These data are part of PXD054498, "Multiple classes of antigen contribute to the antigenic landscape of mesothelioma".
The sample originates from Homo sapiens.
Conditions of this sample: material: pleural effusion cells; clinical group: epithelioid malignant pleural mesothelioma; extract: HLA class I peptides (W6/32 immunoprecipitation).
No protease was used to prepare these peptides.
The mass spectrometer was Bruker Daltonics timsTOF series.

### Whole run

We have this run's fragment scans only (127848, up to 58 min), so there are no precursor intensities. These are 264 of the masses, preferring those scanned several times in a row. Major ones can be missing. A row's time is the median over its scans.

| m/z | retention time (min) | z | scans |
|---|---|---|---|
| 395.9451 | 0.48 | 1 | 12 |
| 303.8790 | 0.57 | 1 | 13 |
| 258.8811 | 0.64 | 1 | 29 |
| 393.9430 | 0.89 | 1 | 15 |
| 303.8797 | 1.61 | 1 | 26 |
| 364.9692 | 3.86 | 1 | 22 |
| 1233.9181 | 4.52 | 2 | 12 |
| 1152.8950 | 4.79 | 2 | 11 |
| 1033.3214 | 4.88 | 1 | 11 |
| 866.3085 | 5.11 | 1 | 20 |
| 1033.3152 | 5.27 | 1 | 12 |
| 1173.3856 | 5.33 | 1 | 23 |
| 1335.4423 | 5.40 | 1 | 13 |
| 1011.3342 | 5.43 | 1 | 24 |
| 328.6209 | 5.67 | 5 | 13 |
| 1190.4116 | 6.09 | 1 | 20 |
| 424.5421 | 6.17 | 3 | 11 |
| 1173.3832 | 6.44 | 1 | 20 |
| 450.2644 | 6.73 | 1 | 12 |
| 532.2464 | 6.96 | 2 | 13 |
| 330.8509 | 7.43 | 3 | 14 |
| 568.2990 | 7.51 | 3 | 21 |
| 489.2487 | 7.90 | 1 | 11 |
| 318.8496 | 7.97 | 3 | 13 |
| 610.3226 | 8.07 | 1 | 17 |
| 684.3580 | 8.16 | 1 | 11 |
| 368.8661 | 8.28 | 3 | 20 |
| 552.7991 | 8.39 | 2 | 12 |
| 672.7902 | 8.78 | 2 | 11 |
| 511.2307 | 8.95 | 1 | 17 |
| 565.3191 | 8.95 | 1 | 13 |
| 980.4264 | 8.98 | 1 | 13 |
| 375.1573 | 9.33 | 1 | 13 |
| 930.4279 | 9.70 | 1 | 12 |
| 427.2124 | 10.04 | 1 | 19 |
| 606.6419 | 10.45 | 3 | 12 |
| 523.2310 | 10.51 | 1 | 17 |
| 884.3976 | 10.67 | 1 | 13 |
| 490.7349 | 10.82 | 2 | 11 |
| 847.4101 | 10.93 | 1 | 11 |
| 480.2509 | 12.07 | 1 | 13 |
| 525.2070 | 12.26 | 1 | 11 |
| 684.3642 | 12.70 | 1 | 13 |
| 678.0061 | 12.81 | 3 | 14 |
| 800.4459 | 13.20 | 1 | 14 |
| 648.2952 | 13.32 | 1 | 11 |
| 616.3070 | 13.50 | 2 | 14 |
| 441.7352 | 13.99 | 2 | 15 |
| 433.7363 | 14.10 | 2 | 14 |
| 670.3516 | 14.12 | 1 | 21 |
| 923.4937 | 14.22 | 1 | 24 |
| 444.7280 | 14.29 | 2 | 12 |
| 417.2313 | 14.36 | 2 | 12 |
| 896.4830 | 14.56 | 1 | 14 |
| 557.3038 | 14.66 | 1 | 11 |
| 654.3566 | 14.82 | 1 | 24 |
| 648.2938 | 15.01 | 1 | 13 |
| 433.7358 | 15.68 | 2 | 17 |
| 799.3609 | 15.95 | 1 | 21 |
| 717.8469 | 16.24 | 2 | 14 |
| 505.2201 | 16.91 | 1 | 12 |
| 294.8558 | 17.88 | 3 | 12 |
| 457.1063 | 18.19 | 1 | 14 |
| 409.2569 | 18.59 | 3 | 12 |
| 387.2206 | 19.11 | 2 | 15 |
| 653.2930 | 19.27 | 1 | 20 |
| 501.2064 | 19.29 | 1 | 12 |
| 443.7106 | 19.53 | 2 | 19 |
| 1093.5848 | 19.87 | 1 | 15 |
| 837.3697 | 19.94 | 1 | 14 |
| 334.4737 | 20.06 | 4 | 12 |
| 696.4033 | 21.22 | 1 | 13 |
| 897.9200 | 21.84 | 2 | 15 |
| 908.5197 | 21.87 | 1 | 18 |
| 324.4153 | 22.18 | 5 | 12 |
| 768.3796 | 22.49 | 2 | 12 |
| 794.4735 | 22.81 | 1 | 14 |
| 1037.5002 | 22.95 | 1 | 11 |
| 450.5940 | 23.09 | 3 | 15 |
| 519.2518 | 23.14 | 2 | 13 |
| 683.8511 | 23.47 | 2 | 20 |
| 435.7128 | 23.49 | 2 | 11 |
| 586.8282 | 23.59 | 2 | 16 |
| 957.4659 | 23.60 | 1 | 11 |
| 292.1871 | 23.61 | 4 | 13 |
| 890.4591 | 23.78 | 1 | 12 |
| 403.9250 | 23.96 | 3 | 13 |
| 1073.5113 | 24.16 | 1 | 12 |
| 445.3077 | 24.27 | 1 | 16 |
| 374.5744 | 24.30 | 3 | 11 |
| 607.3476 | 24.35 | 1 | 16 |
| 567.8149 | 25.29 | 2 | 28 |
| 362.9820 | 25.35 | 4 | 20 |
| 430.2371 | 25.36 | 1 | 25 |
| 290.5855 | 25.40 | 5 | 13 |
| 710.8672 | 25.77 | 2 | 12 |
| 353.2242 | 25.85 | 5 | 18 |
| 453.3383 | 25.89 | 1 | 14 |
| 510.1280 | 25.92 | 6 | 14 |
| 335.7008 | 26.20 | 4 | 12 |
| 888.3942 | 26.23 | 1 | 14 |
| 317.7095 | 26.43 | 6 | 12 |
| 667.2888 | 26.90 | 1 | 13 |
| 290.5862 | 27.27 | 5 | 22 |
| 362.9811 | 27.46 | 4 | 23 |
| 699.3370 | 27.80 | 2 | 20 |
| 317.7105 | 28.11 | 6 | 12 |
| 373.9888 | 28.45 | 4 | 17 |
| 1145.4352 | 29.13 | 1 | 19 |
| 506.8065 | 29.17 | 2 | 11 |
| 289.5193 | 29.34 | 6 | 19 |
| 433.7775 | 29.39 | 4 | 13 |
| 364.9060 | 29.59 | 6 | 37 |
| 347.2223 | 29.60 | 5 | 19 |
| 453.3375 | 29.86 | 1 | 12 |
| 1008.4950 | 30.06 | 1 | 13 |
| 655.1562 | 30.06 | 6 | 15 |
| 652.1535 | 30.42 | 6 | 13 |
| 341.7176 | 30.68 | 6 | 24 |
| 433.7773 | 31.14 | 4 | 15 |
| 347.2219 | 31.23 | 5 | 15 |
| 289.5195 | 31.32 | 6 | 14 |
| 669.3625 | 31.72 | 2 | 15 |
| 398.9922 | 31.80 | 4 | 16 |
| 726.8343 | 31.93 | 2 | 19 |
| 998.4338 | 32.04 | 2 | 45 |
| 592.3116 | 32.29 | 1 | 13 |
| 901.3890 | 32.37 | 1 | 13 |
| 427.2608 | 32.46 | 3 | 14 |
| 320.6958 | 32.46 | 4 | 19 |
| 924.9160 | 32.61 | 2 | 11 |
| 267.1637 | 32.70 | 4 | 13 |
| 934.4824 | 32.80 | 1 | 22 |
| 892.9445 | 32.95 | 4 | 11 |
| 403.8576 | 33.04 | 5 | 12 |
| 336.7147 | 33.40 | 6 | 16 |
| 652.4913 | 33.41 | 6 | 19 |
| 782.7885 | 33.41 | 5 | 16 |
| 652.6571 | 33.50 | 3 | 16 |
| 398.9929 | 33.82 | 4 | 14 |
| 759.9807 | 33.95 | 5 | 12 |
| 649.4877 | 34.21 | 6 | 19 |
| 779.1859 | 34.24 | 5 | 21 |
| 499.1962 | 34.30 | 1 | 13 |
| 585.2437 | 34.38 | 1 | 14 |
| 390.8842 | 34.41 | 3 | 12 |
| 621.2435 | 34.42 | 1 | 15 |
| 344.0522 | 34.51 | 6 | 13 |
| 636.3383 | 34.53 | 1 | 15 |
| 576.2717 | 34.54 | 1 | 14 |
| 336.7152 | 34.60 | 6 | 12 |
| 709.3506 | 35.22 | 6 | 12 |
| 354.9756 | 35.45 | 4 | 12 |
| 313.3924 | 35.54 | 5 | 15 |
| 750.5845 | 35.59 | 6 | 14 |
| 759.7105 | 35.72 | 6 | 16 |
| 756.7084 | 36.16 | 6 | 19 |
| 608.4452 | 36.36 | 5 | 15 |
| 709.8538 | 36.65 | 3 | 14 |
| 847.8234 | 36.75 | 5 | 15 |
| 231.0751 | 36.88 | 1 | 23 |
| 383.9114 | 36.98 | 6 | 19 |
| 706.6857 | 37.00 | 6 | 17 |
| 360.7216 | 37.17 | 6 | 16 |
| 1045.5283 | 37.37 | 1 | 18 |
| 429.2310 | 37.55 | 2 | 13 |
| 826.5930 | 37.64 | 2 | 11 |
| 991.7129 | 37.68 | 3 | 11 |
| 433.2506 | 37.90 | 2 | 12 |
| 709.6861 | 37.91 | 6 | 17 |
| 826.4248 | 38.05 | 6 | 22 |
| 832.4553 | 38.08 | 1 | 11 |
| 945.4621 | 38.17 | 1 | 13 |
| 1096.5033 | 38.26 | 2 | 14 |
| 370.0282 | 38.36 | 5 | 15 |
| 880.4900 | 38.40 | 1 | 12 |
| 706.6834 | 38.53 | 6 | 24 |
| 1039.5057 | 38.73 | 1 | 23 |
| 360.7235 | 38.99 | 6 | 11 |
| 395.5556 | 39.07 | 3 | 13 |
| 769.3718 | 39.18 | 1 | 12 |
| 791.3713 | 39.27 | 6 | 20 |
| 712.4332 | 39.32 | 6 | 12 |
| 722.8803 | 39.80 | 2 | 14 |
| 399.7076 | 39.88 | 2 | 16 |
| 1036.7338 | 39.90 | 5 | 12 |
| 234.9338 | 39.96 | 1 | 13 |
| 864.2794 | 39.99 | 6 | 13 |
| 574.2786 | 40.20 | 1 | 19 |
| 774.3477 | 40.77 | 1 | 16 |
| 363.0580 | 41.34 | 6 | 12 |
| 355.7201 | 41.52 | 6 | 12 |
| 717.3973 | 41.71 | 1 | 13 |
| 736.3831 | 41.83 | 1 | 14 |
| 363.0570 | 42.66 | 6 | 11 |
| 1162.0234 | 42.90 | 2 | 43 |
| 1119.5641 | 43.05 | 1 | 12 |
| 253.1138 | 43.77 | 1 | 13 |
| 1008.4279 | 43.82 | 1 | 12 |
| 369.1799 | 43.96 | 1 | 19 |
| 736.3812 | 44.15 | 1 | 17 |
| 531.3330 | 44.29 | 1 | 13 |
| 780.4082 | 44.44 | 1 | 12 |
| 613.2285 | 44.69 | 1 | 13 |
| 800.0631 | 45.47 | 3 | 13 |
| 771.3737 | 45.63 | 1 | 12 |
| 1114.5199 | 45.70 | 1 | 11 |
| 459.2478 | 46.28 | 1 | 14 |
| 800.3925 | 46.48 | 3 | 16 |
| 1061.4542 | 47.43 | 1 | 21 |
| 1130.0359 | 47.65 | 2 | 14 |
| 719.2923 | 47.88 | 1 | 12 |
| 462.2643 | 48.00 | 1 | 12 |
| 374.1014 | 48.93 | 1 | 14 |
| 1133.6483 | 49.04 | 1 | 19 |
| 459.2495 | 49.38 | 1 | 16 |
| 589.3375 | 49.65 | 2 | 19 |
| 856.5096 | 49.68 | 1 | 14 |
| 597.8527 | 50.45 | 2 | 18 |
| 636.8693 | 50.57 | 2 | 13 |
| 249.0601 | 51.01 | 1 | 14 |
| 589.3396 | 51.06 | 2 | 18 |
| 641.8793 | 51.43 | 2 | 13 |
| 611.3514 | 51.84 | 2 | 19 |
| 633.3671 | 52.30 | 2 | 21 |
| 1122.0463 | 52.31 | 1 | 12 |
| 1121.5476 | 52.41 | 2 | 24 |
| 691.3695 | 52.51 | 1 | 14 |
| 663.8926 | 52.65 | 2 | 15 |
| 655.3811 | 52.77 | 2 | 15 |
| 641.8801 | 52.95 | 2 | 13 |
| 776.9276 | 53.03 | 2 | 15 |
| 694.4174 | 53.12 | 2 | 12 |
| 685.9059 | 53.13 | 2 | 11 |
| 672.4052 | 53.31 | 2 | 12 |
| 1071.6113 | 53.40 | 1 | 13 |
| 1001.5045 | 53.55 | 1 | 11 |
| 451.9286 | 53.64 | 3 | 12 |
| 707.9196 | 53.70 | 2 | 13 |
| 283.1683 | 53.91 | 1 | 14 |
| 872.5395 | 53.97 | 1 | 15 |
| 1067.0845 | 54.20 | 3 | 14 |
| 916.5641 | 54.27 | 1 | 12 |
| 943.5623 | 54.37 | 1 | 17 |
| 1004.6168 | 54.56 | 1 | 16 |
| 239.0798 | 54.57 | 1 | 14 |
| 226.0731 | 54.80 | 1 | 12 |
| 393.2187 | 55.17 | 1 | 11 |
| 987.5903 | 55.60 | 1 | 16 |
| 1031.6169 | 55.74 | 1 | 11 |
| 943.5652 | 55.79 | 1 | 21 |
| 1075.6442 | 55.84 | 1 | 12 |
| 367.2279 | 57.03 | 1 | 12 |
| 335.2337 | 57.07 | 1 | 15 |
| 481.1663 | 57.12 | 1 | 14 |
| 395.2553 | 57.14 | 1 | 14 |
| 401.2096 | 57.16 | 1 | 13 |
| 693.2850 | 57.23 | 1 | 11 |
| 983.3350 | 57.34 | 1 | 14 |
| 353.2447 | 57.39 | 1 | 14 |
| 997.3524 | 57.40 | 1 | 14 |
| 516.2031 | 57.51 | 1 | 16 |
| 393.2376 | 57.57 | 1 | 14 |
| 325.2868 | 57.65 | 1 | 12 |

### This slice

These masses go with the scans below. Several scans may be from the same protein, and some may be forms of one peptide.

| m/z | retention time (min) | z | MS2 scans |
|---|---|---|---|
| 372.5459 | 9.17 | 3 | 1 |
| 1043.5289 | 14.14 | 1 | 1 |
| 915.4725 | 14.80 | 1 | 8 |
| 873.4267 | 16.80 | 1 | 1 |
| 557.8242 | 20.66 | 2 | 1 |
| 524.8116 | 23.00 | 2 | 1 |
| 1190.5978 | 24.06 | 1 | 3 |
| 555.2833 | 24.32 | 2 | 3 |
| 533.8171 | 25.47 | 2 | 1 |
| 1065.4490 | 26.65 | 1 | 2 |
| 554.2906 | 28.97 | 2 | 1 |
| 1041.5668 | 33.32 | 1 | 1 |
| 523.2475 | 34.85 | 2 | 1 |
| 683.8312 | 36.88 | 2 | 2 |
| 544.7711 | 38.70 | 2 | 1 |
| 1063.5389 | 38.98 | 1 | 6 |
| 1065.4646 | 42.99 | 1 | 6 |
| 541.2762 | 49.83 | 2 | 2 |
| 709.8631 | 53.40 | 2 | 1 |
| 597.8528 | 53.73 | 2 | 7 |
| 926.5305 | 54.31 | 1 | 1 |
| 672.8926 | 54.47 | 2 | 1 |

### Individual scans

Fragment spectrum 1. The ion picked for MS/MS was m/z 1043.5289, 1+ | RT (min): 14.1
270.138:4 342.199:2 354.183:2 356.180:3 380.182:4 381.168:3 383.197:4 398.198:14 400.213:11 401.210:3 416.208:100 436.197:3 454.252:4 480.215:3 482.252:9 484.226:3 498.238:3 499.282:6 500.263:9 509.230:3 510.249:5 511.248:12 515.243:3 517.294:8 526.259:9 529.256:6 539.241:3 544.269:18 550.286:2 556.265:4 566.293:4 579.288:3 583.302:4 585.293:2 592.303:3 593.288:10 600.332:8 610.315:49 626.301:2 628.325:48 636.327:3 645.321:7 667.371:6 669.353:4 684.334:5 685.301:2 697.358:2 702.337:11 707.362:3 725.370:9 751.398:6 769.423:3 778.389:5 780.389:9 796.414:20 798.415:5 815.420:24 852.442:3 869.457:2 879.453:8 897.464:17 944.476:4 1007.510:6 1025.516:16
Suggested sequence: VELGTQPATQ
ID confidence: almost certain, 99%
Other contenders: none found
Source protein: Apolipoprotein A-II (APOA2, P02652)
Peak annotations:
270.138  PAT internal
342.199  b3
398.198  y4-H2O
400.213  LGTQ internal
401.210  LGTQ internal M+1
416.208  y4
482.252  b5-H2O
500.263  b5
526.259  y5-H2O
544.269  y5
600.332  a6
610.315  b6-H2O
628.325  b6
645.321  y6
684.334  y7-H2O
685.301  y7-NH3
702.337  y7
707.362  b7-H2O
725.370  b7
778.389  b8-H2O
796.414  b8
815.420  y8
869.457  a9
879.453  b9-H2O
897.464  b9
944.476  y9
1025.516  precursor-H2O

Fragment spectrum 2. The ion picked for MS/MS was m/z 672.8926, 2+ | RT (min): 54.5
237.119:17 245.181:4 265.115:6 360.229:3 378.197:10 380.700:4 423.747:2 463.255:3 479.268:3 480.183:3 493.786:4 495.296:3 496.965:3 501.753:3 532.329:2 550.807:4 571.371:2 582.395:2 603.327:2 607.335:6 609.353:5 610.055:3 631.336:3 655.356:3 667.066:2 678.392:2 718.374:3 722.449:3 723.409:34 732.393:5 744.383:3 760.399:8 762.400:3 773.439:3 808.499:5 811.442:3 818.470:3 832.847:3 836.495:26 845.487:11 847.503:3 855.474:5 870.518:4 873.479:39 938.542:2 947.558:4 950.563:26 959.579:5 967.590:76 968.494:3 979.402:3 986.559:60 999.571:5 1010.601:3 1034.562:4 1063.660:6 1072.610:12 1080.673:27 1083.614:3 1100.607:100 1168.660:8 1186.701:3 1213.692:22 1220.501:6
Suggested sequence: TYLPREILNLI
ID confidence: almost certain, 99%
Other contenders: none found
Source protein: Leucine-rich repeat-containing protein 58 (LRRC58, Q96CX6)
Peak annotations:
237.119  a2
245.181  y2
265.115  b2
378.197  b3
380.700  b6(2+)
493.786  b8(2+)
532.329  y9-NH3(2+)
550.807  b9(2+)
607.335  b10(2+)
631.336  b5
723.409  PREILN internal
732.393  a6
760.399  b6
845.487  a7
855.474  b7-H2O
870.518  y7
873.479  b7
950.563  y8-NH3
967.590  y8
986.559  b8
1063.660  y9-NH3
1072.610  a9
1080.673  y9
1100.607  b9
1213.692  b10

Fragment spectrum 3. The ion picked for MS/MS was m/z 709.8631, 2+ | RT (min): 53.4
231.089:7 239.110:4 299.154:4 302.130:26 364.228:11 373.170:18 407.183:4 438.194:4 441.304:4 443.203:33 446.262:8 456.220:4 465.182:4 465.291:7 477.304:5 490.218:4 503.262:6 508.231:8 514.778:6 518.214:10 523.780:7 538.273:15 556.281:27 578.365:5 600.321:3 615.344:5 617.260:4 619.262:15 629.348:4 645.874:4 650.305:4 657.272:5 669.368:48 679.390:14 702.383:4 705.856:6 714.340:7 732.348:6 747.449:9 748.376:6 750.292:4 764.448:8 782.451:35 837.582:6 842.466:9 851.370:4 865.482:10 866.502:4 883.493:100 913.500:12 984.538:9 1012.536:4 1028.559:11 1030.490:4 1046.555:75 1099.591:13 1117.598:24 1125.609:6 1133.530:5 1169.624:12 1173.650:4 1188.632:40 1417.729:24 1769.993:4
Suggested sequence: TEAAYTLLLHTW
ID confidence: almost certain, 99%
Other contenders: none found
Source protein: Dedicator of cytokinesis protein 2 (DOCK2, Q92608)
Peak annotations:
231.089  b2
239.110  HT internal
302.130  b3
364.228  LLH internal
373.170  b4
407.183  AAYT internal
441.304  TLLL internal
443.203  y3
514.778  y8-H2O(2+)
518.214  b5-H2O
523.780  y8(2+)
538.273  y4-H2O
556.281  y4
619.262  b6-H2O
669.368  y5
732.348  b7-H2O
764.448  y6-H2O
782.451  y6
865.482  y7-H2O
883.493  y7
1028.559  y8-H2O
1046.555  y8
1099.591  y9-H2O
1117.598  y9
1188.632  y10

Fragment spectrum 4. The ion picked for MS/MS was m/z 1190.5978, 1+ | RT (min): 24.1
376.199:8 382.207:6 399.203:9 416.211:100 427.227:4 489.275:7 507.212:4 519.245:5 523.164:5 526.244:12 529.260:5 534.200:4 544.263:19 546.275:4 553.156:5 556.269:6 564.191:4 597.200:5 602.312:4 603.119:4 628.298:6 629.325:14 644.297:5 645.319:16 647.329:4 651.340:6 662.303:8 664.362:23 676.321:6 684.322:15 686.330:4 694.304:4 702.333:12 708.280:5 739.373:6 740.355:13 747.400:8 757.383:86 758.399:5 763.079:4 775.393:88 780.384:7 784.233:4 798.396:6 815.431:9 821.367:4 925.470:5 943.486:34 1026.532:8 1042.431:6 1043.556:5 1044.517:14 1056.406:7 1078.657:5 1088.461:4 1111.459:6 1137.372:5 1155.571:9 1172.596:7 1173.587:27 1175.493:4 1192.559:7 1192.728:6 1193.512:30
Against scan 1, this peptide measures about 147.07 Da heavier. Shared peaks include that scan's y4, y5, y6, y7 and y8. Shifted by that mass: that scan's b3 to 489.275 (b4 here), b5 to 647.329 (b6 here), b6 to 775.393 (b7 here), b8 to 943.486 (b9 here), b9 to 1044.517 (b10 here).
Suggested sequence: FVELGTQPATQ
ID confidence: almost certain, 99%
Other contenders: none found
Source protein: Apolipoprotein A-II (APOA2, P02652)
Peak annotations:
376.199  b3
416.211  y4
489.275  b4
526.244  y5-H2O
544.263  y5
546.275  b5
628.298  y6-NH3
629.325  b6-H2O
645.319  y6
647.329  b6
684.322  y7-H2O
702.333  y7
747.400  a7
757.383  b7-H2O
758.399  b7-NH3
775.393  b7
798.396  y8-NH3
815.431  y8
925.470  b9-H2O
943.486  b9
1026.532  b10-H2O
1043.556  y10
1044.517  b10
1172.596  precursor-H2O
1173.587  precursor-NH3

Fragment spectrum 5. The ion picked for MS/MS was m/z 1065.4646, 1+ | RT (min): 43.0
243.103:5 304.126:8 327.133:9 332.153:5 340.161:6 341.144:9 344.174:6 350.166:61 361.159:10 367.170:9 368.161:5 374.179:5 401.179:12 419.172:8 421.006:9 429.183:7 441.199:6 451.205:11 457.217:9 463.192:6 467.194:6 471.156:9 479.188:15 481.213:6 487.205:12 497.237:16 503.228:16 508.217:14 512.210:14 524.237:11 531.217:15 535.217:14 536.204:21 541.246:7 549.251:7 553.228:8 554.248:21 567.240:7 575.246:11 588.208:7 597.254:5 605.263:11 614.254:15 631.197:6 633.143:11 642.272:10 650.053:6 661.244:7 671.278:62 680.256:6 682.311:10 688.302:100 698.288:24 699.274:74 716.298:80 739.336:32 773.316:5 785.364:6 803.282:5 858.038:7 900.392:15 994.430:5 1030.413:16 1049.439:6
Suggested sequence: YYGQGFPSF
ID confidence: almost certain, 99%
Other contenders: none found
Source protein: Dedicator of cytokinesis protein 2 (DOCK2, Q92608) (or a close relative)
Peak annotations:
243.103  GQG internal
327.133  b2
332.153  y3-H2O
350.166  y3
497.237  y4
512.210  b4
554.248  y5
682.311  y6
688.302  a6
698.288  b6-H2O
699.274  b6-NH3
716.298  b6
739.336  y7
900.392  b8

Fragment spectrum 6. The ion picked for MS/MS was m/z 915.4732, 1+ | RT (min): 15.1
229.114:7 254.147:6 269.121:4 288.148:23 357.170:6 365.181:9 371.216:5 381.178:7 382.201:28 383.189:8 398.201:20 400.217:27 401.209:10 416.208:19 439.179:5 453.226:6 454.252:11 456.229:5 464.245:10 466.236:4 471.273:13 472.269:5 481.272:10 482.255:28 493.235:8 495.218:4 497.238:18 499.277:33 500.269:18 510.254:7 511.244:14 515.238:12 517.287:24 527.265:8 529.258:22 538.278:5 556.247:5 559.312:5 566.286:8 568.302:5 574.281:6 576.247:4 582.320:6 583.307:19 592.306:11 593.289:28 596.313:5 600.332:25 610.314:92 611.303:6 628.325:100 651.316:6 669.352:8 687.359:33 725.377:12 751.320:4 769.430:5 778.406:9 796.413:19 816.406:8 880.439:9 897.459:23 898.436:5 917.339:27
Compared with scan 1, the neutral mass is about 128.06 Da lighter. The peaks in common include scan 1's b5, b6, b7 and b8. Moved by the same mass: scan 1's y4 to 288.148 (y3 here), y5 to 416.208 (y4 here), y7 to 574.281 (y6 here), y8 to 687.359 (y7 here), y9 to 816.406 (y8 here).
Suggested sequence: VELGTQPAT
ID confidence: almost certain, 99%
Other contenders: none found
Source protein: Apolipoprotein A-II (APOA2, P02652)
Peak annotations:
229.114  b2
288.148  y3
398.201  y4-H2O
400.217  LGTQ internal
416.208  y4
472.269  a5
482.255  b5-H2O
500.269  b5
574.281  y6
600.332  a6
610.314  b6-H2O
611.303  b6-NH3
628.325  b6
669.352  y7-H2O
687.359  y7
725.377  b7
778.406  b8-H2O
796.413  b8
816.406  y8
897.459  precursor-H2O
898.436  precursor-NH3

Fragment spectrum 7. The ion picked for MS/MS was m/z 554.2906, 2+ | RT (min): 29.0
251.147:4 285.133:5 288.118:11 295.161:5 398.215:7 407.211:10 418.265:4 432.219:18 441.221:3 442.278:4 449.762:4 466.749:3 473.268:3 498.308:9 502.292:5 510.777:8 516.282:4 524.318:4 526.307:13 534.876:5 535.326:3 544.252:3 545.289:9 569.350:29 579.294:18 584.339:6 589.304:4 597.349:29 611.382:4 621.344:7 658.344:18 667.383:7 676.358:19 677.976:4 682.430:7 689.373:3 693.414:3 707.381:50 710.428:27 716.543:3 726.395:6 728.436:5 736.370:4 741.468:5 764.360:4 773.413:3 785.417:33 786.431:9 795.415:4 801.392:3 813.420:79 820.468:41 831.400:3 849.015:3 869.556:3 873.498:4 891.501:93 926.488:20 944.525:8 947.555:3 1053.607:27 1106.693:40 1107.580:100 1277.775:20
Suggested sequence: SEALKFHLY
ID confidence: almost certain, 99%
Other contenders: none found
Source protein: ELMO domain-containing protein 2 (ELMOD2, Q8IZ81)
Peak annotations:
251.147  HL internal
285.133  FH internal
288.118  b3
295.161  y2
398.215  b7-H2O(2+)
407.211  b7(2+)
432.219  y3
510.777  y8(2+)
526.307  LKFH internal
545.289  precursor-H2O(2+)
579.294  y4
658.344  b6-H2O
676.358  b6
707.381  y5
785.417  a7
786.431  a7 M+1
795.415  b7-H2O
813.420  b7
820.468  y6
891.501  y7
926.488  b8
1107.580  precursor

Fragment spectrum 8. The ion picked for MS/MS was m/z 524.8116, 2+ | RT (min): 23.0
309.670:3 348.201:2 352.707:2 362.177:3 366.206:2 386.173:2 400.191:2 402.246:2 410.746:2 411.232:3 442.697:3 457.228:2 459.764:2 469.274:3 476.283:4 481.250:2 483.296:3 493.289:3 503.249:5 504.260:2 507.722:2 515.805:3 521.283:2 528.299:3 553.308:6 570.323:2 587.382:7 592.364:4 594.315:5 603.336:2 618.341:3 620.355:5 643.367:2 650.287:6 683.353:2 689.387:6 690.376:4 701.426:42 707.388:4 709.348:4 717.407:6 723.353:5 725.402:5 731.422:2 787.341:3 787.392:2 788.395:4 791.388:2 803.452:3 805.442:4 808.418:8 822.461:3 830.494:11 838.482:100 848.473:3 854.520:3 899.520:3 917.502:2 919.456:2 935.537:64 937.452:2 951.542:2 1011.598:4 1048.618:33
Suggested sequence: LPHNRLVSL
ID confidence: almost certain, 99%
Other contenders: none found
Source protein: Leucine-rich repeat-containing protein 58 (LRRC58, Q96CX6)
Peak annotations:
309.670  b5(2+)
348.201  b3
410.746  y7-H2O(2+)
411.232  y7-NH3(2+)
459.764  y8-NH3(2+)
483.296  NRLV internal
515.805  precursor-H2O(2+)
521.283  HNRL internal
587.382  y5
618.341  b5
701.426  y6
717.407  PHNRLV internal
731.422  b6
830.494  b7
838.482  y7
899.520  b8-H2O
935.537  y8
1048.618  precursor
Likely co-fragmented peptide: LEVDLKNGY, charge 2, m/z 525.77; its peaks: b4 457.228, y5 594.315, y6 709.348, y7 808.418, y8 937.452

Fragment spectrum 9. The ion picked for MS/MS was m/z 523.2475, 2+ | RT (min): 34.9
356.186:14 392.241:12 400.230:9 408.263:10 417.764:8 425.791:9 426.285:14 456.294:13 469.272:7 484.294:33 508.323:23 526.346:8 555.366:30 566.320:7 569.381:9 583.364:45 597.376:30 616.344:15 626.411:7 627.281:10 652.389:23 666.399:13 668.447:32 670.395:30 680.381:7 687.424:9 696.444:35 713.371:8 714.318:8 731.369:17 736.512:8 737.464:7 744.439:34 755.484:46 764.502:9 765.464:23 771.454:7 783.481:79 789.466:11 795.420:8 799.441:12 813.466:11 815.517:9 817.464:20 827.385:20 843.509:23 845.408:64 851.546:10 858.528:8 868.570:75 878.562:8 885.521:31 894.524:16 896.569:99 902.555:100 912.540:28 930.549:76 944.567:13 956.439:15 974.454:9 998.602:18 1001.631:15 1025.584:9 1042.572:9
Suggested sequence: AENDFLHSL
ID confidence: highly likely, 90%
Other contenders: none found
Source protein: Dedicator of cytokinesis protein 2 (DOCK2, Q92608)
Peak annotations:
356.186  y3
469.272  y4
616.344  y5
713.371  y6-H2O
731.369  y6
827.385  b7
845.408  y7
956.439  y8-H2O
974.454  y8

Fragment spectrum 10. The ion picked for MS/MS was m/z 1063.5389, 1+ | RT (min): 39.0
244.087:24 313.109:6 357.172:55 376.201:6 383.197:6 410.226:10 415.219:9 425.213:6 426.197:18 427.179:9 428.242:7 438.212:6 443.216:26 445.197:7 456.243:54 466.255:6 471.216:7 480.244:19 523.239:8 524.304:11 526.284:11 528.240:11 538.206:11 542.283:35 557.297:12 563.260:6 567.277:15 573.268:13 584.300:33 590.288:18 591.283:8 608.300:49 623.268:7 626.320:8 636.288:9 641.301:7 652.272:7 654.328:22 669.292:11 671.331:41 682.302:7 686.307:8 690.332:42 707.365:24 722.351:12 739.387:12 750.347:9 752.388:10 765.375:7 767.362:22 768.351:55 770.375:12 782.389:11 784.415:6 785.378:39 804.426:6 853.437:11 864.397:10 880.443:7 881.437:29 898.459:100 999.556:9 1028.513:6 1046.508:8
Suggested sequence: NEIVQSNLF
ID confidence: almost certain, 99%
Other contenders: none found
Source protein: Dedicator of cytokinesis protein 2 (DOCK2, Q92608)
Peak annotations:
244.087  b2
357.172  b3
428.242  a4
443.216  QSNL internal
456.243  b4
480.244  y4
567.277  b5-NH3
584.300  b5
590.288  y5-H2O
591.283  y5-NH3
608.300  y5
671.331  b6
690.332  y6-NH3
707.365  y6
767.362  b7-H2O
768.351  b7-NH3
785.378  b7
880.443  b8-H2O
881.437  b8-NH3
898.459  b8
1046.508  precursor-NH3

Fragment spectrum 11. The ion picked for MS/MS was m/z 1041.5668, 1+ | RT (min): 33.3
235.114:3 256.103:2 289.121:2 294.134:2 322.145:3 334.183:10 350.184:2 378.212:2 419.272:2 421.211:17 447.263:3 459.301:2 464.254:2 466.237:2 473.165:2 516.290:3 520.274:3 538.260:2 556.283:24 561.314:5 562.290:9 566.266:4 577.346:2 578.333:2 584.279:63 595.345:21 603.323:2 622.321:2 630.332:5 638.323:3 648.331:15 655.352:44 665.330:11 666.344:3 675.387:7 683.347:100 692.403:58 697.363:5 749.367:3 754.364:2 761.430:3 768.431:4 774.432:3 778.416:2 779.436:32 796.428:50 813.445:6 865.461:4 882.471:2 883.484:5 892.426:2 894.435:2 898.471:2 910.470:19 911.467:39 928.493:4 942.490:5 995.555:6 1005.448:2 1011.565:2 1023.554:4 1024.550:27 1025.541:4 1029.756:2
Suggested sequence: VYSPHVLNL
ID confidence: almost certain, 99%
Other contenders: none found
Source protein: Dynamin-2 (DNM2, P50570) (or a close relative)
Peak annotations:
235.114  PH internal
322.145  SPH internal
334.183  PHV internal
421.211  SPHV internal
447.263  PHVL internal
464.254  HVLN internal
556.283  a5
561.314  PHVLN internal
566.266  b5-H2O
578.333  y5-NH3
584.279  b5
595.345  y5
655.352  a6
665.330  b6-H2O
666.344  b6-H2O M+1
675.387  y6-NH3
683.347  b6
692.403  y6
761.430  y7-H2O
768.431  a7
778.416  b7-H2O
779.436  y7
796.428  b7
882.471  a8
910.470  b8
942.490  y8
1023.554  precursor-H2O
1024.550  precursor-NH3
1025.541  precursor-NH3 M+1

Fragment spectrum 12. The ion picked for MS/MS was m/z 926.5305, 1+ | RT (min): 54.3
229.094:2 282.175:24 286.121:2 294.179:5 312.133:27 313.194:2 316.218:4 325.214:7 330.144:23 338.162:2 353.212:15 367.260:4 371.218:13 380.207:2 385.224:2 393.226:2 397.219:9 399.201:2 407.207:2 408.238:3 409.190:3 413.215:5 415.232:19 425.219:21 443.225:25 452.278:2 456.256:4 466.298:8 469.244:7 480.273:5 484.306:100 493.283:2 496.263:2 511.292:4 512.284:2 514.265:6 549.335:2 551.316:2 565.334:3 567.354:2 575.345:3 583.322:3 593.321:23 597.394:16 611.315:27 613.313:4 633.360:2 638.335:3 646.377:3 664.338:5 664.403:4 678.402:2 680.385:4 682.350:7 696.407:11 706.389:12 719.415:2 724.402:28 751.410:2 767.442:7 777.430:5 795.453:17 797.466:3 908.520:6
Suggested sequence: MPTIPALAL
ID confidence: almost certain, 99%
Other contenders: none found
Source protein: Dedicator of cytokinesis protein 2 (DOCK2, Q92608)
Peak annotations:
229.094  b2
282.175  IPA internal
316.218  y3
330.144  b3
353.212  PALA internal
415.232  a4
425.219  b4-H2O
443.225  b4
480.273  PTIPA internal
484.306  y5
583.322  a6
597.394  y6
611.315  b6
696.407  a7
706.389  b7-H2O
724.402  b7
777.430  b8-H2O
908.520  precursor-H2O

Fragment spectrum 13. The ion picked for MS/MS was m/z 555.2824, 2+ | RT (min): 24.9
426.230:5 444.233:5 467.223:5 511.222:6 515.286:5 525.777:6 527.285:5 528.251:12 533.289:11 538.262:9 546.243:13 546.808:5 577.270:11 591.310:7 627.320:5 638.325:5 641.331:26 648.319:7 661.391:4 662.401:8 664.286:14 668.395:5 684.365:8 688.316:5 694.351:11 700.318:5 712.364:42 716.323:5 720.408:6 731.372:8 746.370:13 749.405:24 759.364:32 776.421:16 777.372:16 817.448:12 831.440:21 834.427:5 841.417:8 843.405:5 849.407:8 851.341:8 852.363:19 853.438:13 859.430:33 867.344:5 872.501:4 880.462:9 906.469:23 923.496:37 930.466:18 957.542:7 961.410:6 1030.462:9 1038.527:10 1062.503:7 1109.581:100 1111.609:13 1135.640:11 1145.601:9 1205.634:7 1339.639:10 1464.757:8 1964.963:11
Suggested sequence: ADFDKSIKW
ID confidence: almost certain, 99%
Other contenders: none found
Source protein: 2-5A-dependent ribonuclease (RNASEL, Q05823)
Peak annotations:
444.233  b8-H2O(2+)
515.286  y4-H2O
533.289  y4
577.270  b5
661.391  y5
664.286  b6
759.364  b7-H2O
776.421  y6
777.372  b7
906.469  y7-NH3
923.496  y7
1038.527  y8

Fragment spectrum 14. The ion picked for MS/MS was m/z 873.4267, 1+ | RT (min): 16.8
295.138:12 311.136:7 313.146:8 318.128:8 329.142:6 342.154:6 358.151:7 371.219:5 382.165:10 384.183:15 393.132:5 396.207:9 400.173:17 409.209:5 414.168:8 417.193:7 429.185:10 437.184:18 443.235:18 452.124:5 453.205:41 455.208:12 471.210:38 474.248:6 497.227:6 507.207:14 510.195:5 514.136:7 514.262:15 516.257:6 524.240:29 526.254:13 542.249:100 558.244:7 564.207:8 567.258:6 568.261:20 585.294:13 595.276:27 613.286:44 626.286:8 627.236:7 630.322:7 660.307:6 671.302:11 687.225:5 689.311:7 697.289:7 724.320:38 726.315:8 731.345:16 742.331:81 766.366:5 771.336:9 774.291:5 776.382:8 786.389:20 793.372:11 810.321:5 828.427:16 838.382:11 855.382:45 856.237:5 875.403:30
Suggested sequence: SPQSAAAEL
ID confidence: almost certain, 99%
Other contenders: none found
Source protein: Forkhead box protein C1 (FOXC1, Q12948)
Peak annotations:
313.146  b3
382.165  b4-H2O
384.183  PQSA internal
400.173  b4
453.205  b5-H2O
471.210  b5
474.248  y5
514.262  a6
524.240  b6-H2O
526.254  PQSAAA internal
542.249  b6
585.294  a7
595.276  b7-H2O
613.286  b7
724.320  b8-H2O
742.331  b8
786.389  y8

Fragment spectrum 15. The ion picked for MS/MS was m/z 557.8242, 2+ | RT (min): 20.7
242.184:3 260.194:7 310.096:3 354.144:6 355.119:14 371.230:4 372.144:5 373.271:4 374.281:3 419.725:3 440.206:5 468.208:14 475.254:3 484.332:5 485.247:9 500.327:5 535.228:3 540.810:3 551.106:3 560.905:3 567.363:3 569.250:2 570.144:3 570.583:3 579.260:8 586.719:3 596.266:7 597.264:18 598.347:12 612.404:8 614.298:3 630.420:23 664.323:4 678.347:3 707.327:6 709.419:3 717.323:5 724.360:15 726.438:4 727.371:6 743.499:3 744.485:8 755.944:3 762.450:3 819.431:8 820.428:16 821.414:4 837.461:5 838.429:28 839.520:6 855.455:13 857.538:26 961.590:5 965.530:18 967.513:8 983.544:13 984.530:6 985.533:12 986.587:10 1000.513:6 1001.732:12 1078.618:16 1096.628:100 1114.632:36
Suggested sequence: QENLEKLKI
ID confidence: almost certain, 99%
Other contenders: none found
Source protein: Dedicator of cytokinesis protein 2 (DOCK2, Q92608)
Peak annotations:
242.184  y2-H2O
260.194  y2
354.144  b3-H2O
355.119  b3-NH3
371.230  LEK internal
372.144  b3
373.271  y3
419.725  b7-NH3(2+)
468.208  b4-NH3
484.332  y4-NH3
485.247  b4
596.266  b5-H2O
597.264  b5-NH3
612.404  y5-H2O
614.298  b5
630.420  y5
724.360  b6-H2O
743.499  y6
837.461  b7-H2O
838.429  b7-NH3
839.520  y7-H2O
855.455  b7
857.538  y7
965.530  b8-H2O
983.544  b8
986.587  y8
1114.632  precursor

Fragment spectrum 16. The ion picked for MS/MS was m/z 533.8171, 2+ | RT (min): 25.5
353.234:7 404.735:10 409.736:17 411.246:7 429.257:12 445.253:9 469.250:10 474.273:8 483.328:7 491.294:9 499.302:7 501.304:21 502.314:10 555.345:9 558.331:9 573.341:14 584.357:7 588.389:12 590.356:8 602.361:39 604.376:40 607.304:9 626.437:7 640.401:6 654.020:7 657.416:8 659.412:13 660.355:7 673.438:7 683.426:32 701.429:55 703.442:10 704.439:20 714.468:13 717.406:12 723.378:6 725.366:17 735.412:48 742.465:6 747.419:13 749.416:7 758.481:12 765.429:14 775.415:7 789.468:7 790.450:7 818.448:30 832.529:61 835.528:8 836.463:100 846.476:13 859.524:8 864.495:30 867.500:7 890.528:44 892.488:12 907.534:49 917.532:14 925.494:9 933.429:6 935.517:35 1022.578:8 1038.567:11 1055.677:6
Suggested sequence: AYKKLMTVL
ID confidence: almost certain, 99%
Other contenders: none found
Source protein: Dedicator of cytokinesis protein 2 (DOCK2, Q92608)
Peak annotations:
409.736  b7-H2O(2+)
445.253  y4-H2O
474.273  b4-NH3
491.294  b4
558.331  y5-H2O
604.376  b5
704.439  y6
717.406  b6-H2O
735.412  b6
818.448  b7-H2O
832.529  y7
836.463  b7
907.534  a8
917.532  b8-H2O
935.517  b8

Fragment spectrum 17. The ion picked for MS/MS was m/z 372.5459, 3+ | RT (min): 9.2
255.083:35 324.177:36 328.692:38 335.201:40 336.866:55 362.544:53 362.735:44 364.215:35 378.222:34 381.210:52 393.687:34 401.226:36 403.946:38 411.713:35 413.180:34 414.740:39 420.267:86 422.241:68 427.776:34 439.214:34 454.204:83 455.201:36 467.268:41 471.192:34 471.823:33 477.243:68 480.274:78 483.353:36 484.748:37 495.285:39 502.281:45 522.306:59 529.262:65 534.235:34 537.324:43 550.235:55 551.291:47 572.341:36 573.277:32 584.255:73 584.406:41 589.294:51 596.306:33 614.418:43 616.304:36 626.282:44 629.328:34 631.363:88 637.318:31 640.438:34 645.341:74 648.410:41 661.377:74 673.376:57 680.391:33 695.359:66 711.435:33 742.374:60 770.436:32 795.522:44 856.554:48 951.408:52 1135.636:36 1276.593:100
Suggested sequence: unknown

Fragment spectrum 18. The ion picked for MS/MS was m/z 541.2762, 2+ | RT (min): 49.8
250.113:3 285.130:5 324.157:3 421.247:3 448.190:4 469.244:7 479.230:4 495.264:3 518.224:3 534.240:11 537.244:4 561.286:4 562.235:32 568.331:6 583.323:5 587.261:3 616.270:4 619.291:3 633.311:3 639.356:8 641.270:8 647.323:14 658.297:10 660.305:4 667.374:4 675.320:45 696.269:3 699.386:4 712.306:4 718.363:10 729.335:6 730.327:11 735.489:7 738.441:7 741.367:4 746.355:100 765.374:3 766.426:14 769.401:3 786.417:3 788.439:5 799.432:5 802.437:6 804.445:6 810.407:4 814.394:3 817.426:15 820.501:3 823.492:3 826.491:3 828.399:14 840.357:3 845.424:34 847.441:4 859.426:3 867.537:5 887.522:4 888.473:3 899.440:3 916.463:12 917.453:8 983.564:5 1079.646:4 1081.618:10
Suggested sequence: NYFHLAVAF
ID confidence: almost certain, 99%
Other contenders: none found
Source protein: Dedicator of cytokinesis protein 2 (DOCK2, Q92608) (or a close relative)
Peak annotations:
250.113  a2
285.130  FH internal
421.247  HLAV internal
448.190  YFH internal
534.240  a4
561.286  YFHL internal
562.235  b4
647.323  a5
658.297  b5-NH3
675.320  b5
718.363  a6
729.335  b6-NH3
746.355  b6
804.445  y7
817.426  a7
828.399  b7-NH3
845.424  b7
888.473  a8
899.440  b8-NH3
916.463  b8
917.453  b8 M+1

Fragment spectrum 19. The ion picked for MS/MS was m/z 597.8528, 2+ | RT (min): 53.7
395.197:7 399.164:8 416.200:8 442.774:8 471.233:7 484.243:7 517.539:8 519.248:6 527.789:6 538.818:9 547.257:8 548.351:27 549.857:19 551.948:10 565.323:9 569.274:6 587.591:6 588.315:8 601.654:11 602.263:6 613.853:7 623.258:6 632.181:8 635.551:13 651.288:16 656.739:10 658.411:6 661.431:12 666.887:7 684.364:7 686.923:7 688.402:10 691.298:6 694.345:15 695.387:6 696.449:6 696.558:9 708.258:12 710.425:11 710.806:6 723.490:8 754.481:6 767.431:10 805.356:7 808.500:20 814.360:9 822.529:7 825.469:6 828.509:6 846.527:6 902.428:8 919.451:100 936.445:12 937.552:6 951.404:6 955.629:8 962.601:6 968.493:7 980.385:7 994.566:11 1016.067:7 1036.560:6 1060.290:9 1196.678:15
Suggested sequence: none found

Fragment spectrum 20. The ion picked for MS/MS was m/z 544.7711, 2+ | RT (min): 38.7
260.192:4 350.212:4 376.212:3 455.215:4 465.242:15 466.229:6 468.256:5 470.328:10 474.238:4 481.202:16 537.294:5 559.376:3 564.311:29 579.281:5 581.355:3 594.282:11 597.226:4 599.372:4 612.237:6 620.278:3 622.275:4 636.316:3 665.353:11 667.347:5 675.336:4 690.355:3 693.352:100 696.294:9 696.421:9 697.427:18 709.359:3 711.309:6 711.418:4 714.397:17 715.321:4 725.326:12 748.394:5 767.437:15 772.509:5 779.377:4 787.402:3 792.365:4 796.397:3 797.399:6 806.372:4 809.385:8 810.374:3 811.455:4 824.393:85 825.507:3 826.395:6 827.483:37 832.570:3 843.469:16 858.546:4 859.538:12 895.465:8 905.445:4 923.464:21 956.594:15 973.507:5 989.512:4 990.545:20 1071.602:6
Suggested sequence: VLHDVEMVF
ID confidence: almost certain, 99%
Other contenders: none found
Source protein: Dedicator of cytokinesis protein 2 (DOCK2, Q92608)
Peak annotations:
350.212  b3
465.242  b4
481.202  HDVE internal
564.311  b5
665.353  a6
675.336  b6-H2O
693.352  b6
796.397  a7
806.372  b7-H2O
824.393  b7
895.465  a8
905.445  b8-H2O
923.464  b8

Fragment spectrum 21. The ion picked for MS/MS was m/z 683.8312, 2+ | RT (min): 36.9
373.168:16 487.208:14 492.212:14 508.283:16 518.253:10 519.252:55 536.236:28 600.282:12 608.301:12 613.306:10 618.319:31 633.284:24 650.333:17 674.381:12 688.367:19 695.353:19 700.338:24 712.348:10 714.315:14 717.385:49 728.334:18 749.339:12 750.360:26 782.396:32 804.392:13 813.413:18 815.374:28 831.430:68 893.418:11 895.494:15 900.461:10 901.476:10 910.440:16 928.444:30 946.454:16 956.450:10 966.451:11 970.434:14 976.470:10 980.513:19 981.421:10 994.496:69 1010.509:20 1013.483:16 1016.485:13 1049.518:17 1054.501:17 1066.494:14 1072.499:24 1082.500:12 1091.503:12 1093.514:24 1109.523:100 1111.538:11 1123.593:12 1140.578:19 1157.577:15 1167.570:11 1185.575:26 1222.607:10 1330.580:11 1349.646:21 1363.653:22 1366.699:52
Suggested sequence: GSLDYNVVHSLY
ID confidence: almost certain, 99%
Other contenders: none found
Source protein: Protein FAM91A1 (FAM91A1, Q658Y4)
Peak annotations:
373.168  b4
492.212  DYNV internal
519.252  y4
536.236  b5
618.319  y5
717.385  y6
749.339  b7
813.413  y7-H2O
831.430  y7
976.470  y8-H2O
994.496  y8
1054.501  b10-H2O
1072.499  b10
1091.503  y9-H2O
1109.523  y9
1157.577  a11
1167.570  b11-H2O
1185.575  b11
1222.607  y10

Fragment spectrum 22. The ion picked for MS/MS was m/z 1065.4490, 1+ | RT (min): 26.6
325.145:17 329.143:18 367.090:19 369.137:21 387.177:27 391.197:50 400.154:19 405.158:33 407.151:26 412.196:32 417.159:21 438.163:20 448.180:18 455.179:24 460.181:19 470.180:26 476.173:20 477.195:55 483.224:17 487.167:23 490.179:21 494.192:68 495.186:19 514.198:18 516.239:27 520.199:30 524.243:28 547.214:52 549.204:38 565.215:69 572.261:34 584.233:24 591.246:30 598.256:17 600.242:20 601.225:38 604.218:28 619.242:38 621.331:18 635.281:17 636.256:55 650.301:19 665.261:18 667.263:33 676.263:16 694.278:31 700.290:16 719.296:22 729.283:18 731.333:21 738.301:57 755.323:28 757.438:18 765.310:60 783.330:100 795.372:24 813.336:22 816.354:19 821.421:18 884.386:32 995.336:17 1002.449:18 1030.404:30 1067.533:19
Suggested sequence: SYQDAAFTY
ID confidence: almost certain, 99%
Other contenders: none found
Source protein: Dedicator of cytokinesis protein 2 (DOCK2, Q92608)
Peak annotations:
391.197  AAFT internal
407.151  YQD internal
476.173  b4-H2O
483.224  y4-H2O
494.192  b4
547.214  b5-H2O
565.215  b5
572.261  y5
619.242  b6-NH3
636.256  b6
755.323  a7
765.310  b7-H2O
783.330  b7
884.386  b8

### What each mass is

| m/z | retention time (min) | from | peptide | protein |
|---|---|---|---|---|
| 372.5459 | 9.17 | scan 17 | no label | - |
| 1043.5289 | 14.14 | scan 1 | VELGTQPATQ | APOA2 |
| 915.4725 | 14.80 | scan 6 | VELGTQPAT | APOA2 |
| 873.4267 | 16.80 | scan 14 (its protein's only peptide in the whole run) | SPQSAAAEL | FOXC1 (rests on one peptide) |
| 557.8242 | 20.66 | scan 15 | QENLEKLKI | DOCK2 |
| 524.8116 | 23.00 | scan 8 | LPHNRLVSL | LRRC58 |
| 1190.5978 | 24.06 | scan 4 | FVELGTQPATQ | APOA2 |
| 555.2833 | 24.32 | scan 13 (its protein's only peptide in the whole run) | ADFDKSIKW | RNASEL (rests on one peptide) |
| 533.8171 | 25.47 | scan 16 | AYKKLMTVL | DOCK2 |
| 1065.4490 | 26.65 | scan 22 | SYQDAAFTY | DOCK2 |
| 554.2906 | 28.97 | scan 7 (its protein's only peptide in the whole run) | SEALKFHLY | ELMOD2 (rests on one peptide) |
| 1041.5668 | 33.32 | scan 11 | VYSPHVLNL | DNM2 (or a close relative) |
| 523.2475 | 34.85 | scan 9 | AENDFLHSL | DOCK2 |
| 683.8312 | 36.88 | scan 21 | GSLDYNVVHSLY | FAM91A1 |
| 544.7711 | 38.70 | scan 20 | VLHDVEMVF | DOCK2 |
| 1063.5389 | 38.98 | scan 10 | NEIVQSNLF | DOCK2 |
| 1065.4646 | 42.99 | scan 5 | YYGQGFPSF | DOCK2 (or a close relative) |
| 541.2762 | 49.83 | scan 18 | NYFHLAVAF | DOCK2 (or a close relative) |
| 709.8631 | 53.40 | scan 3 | TEAAYTLLLHTW | DOCK2 |
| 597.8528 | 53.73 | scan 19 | no label | - |
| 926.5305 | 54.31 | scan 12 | MPTIPALAL | DOCK2 |
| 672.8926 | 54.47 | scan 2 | TYLPREILNLI | LRRC58 |

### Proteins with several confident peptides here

- Scans 1, 4 and 6: 3 peptides of Apolipoprotein A-II (APOA2, P02652). These scans cover residues 90-100 of its 100 residues.
- Scans 2 and 8: 2 peptides of Leucine-rich repeat-containing protein 58 (LRRC58, Q96CX6). These scans cover residues 51-59 and 225-235 of its 371 residues.
- Scans 3, 5, 9, 10, 12, 15, 16, 18, 20 and 22: 10 peptides of Dedicator of cytokinesis protein 2 (DOCK2, Q92608). These scans cover residues 355-363, 631-639, 709-717, 802-810, 840-848, 897-905, 1028-1036, 1238-1249, 1347-1355 and 1758-1766 of its 1830 residues. 2 of the peptides could also come from a close relative.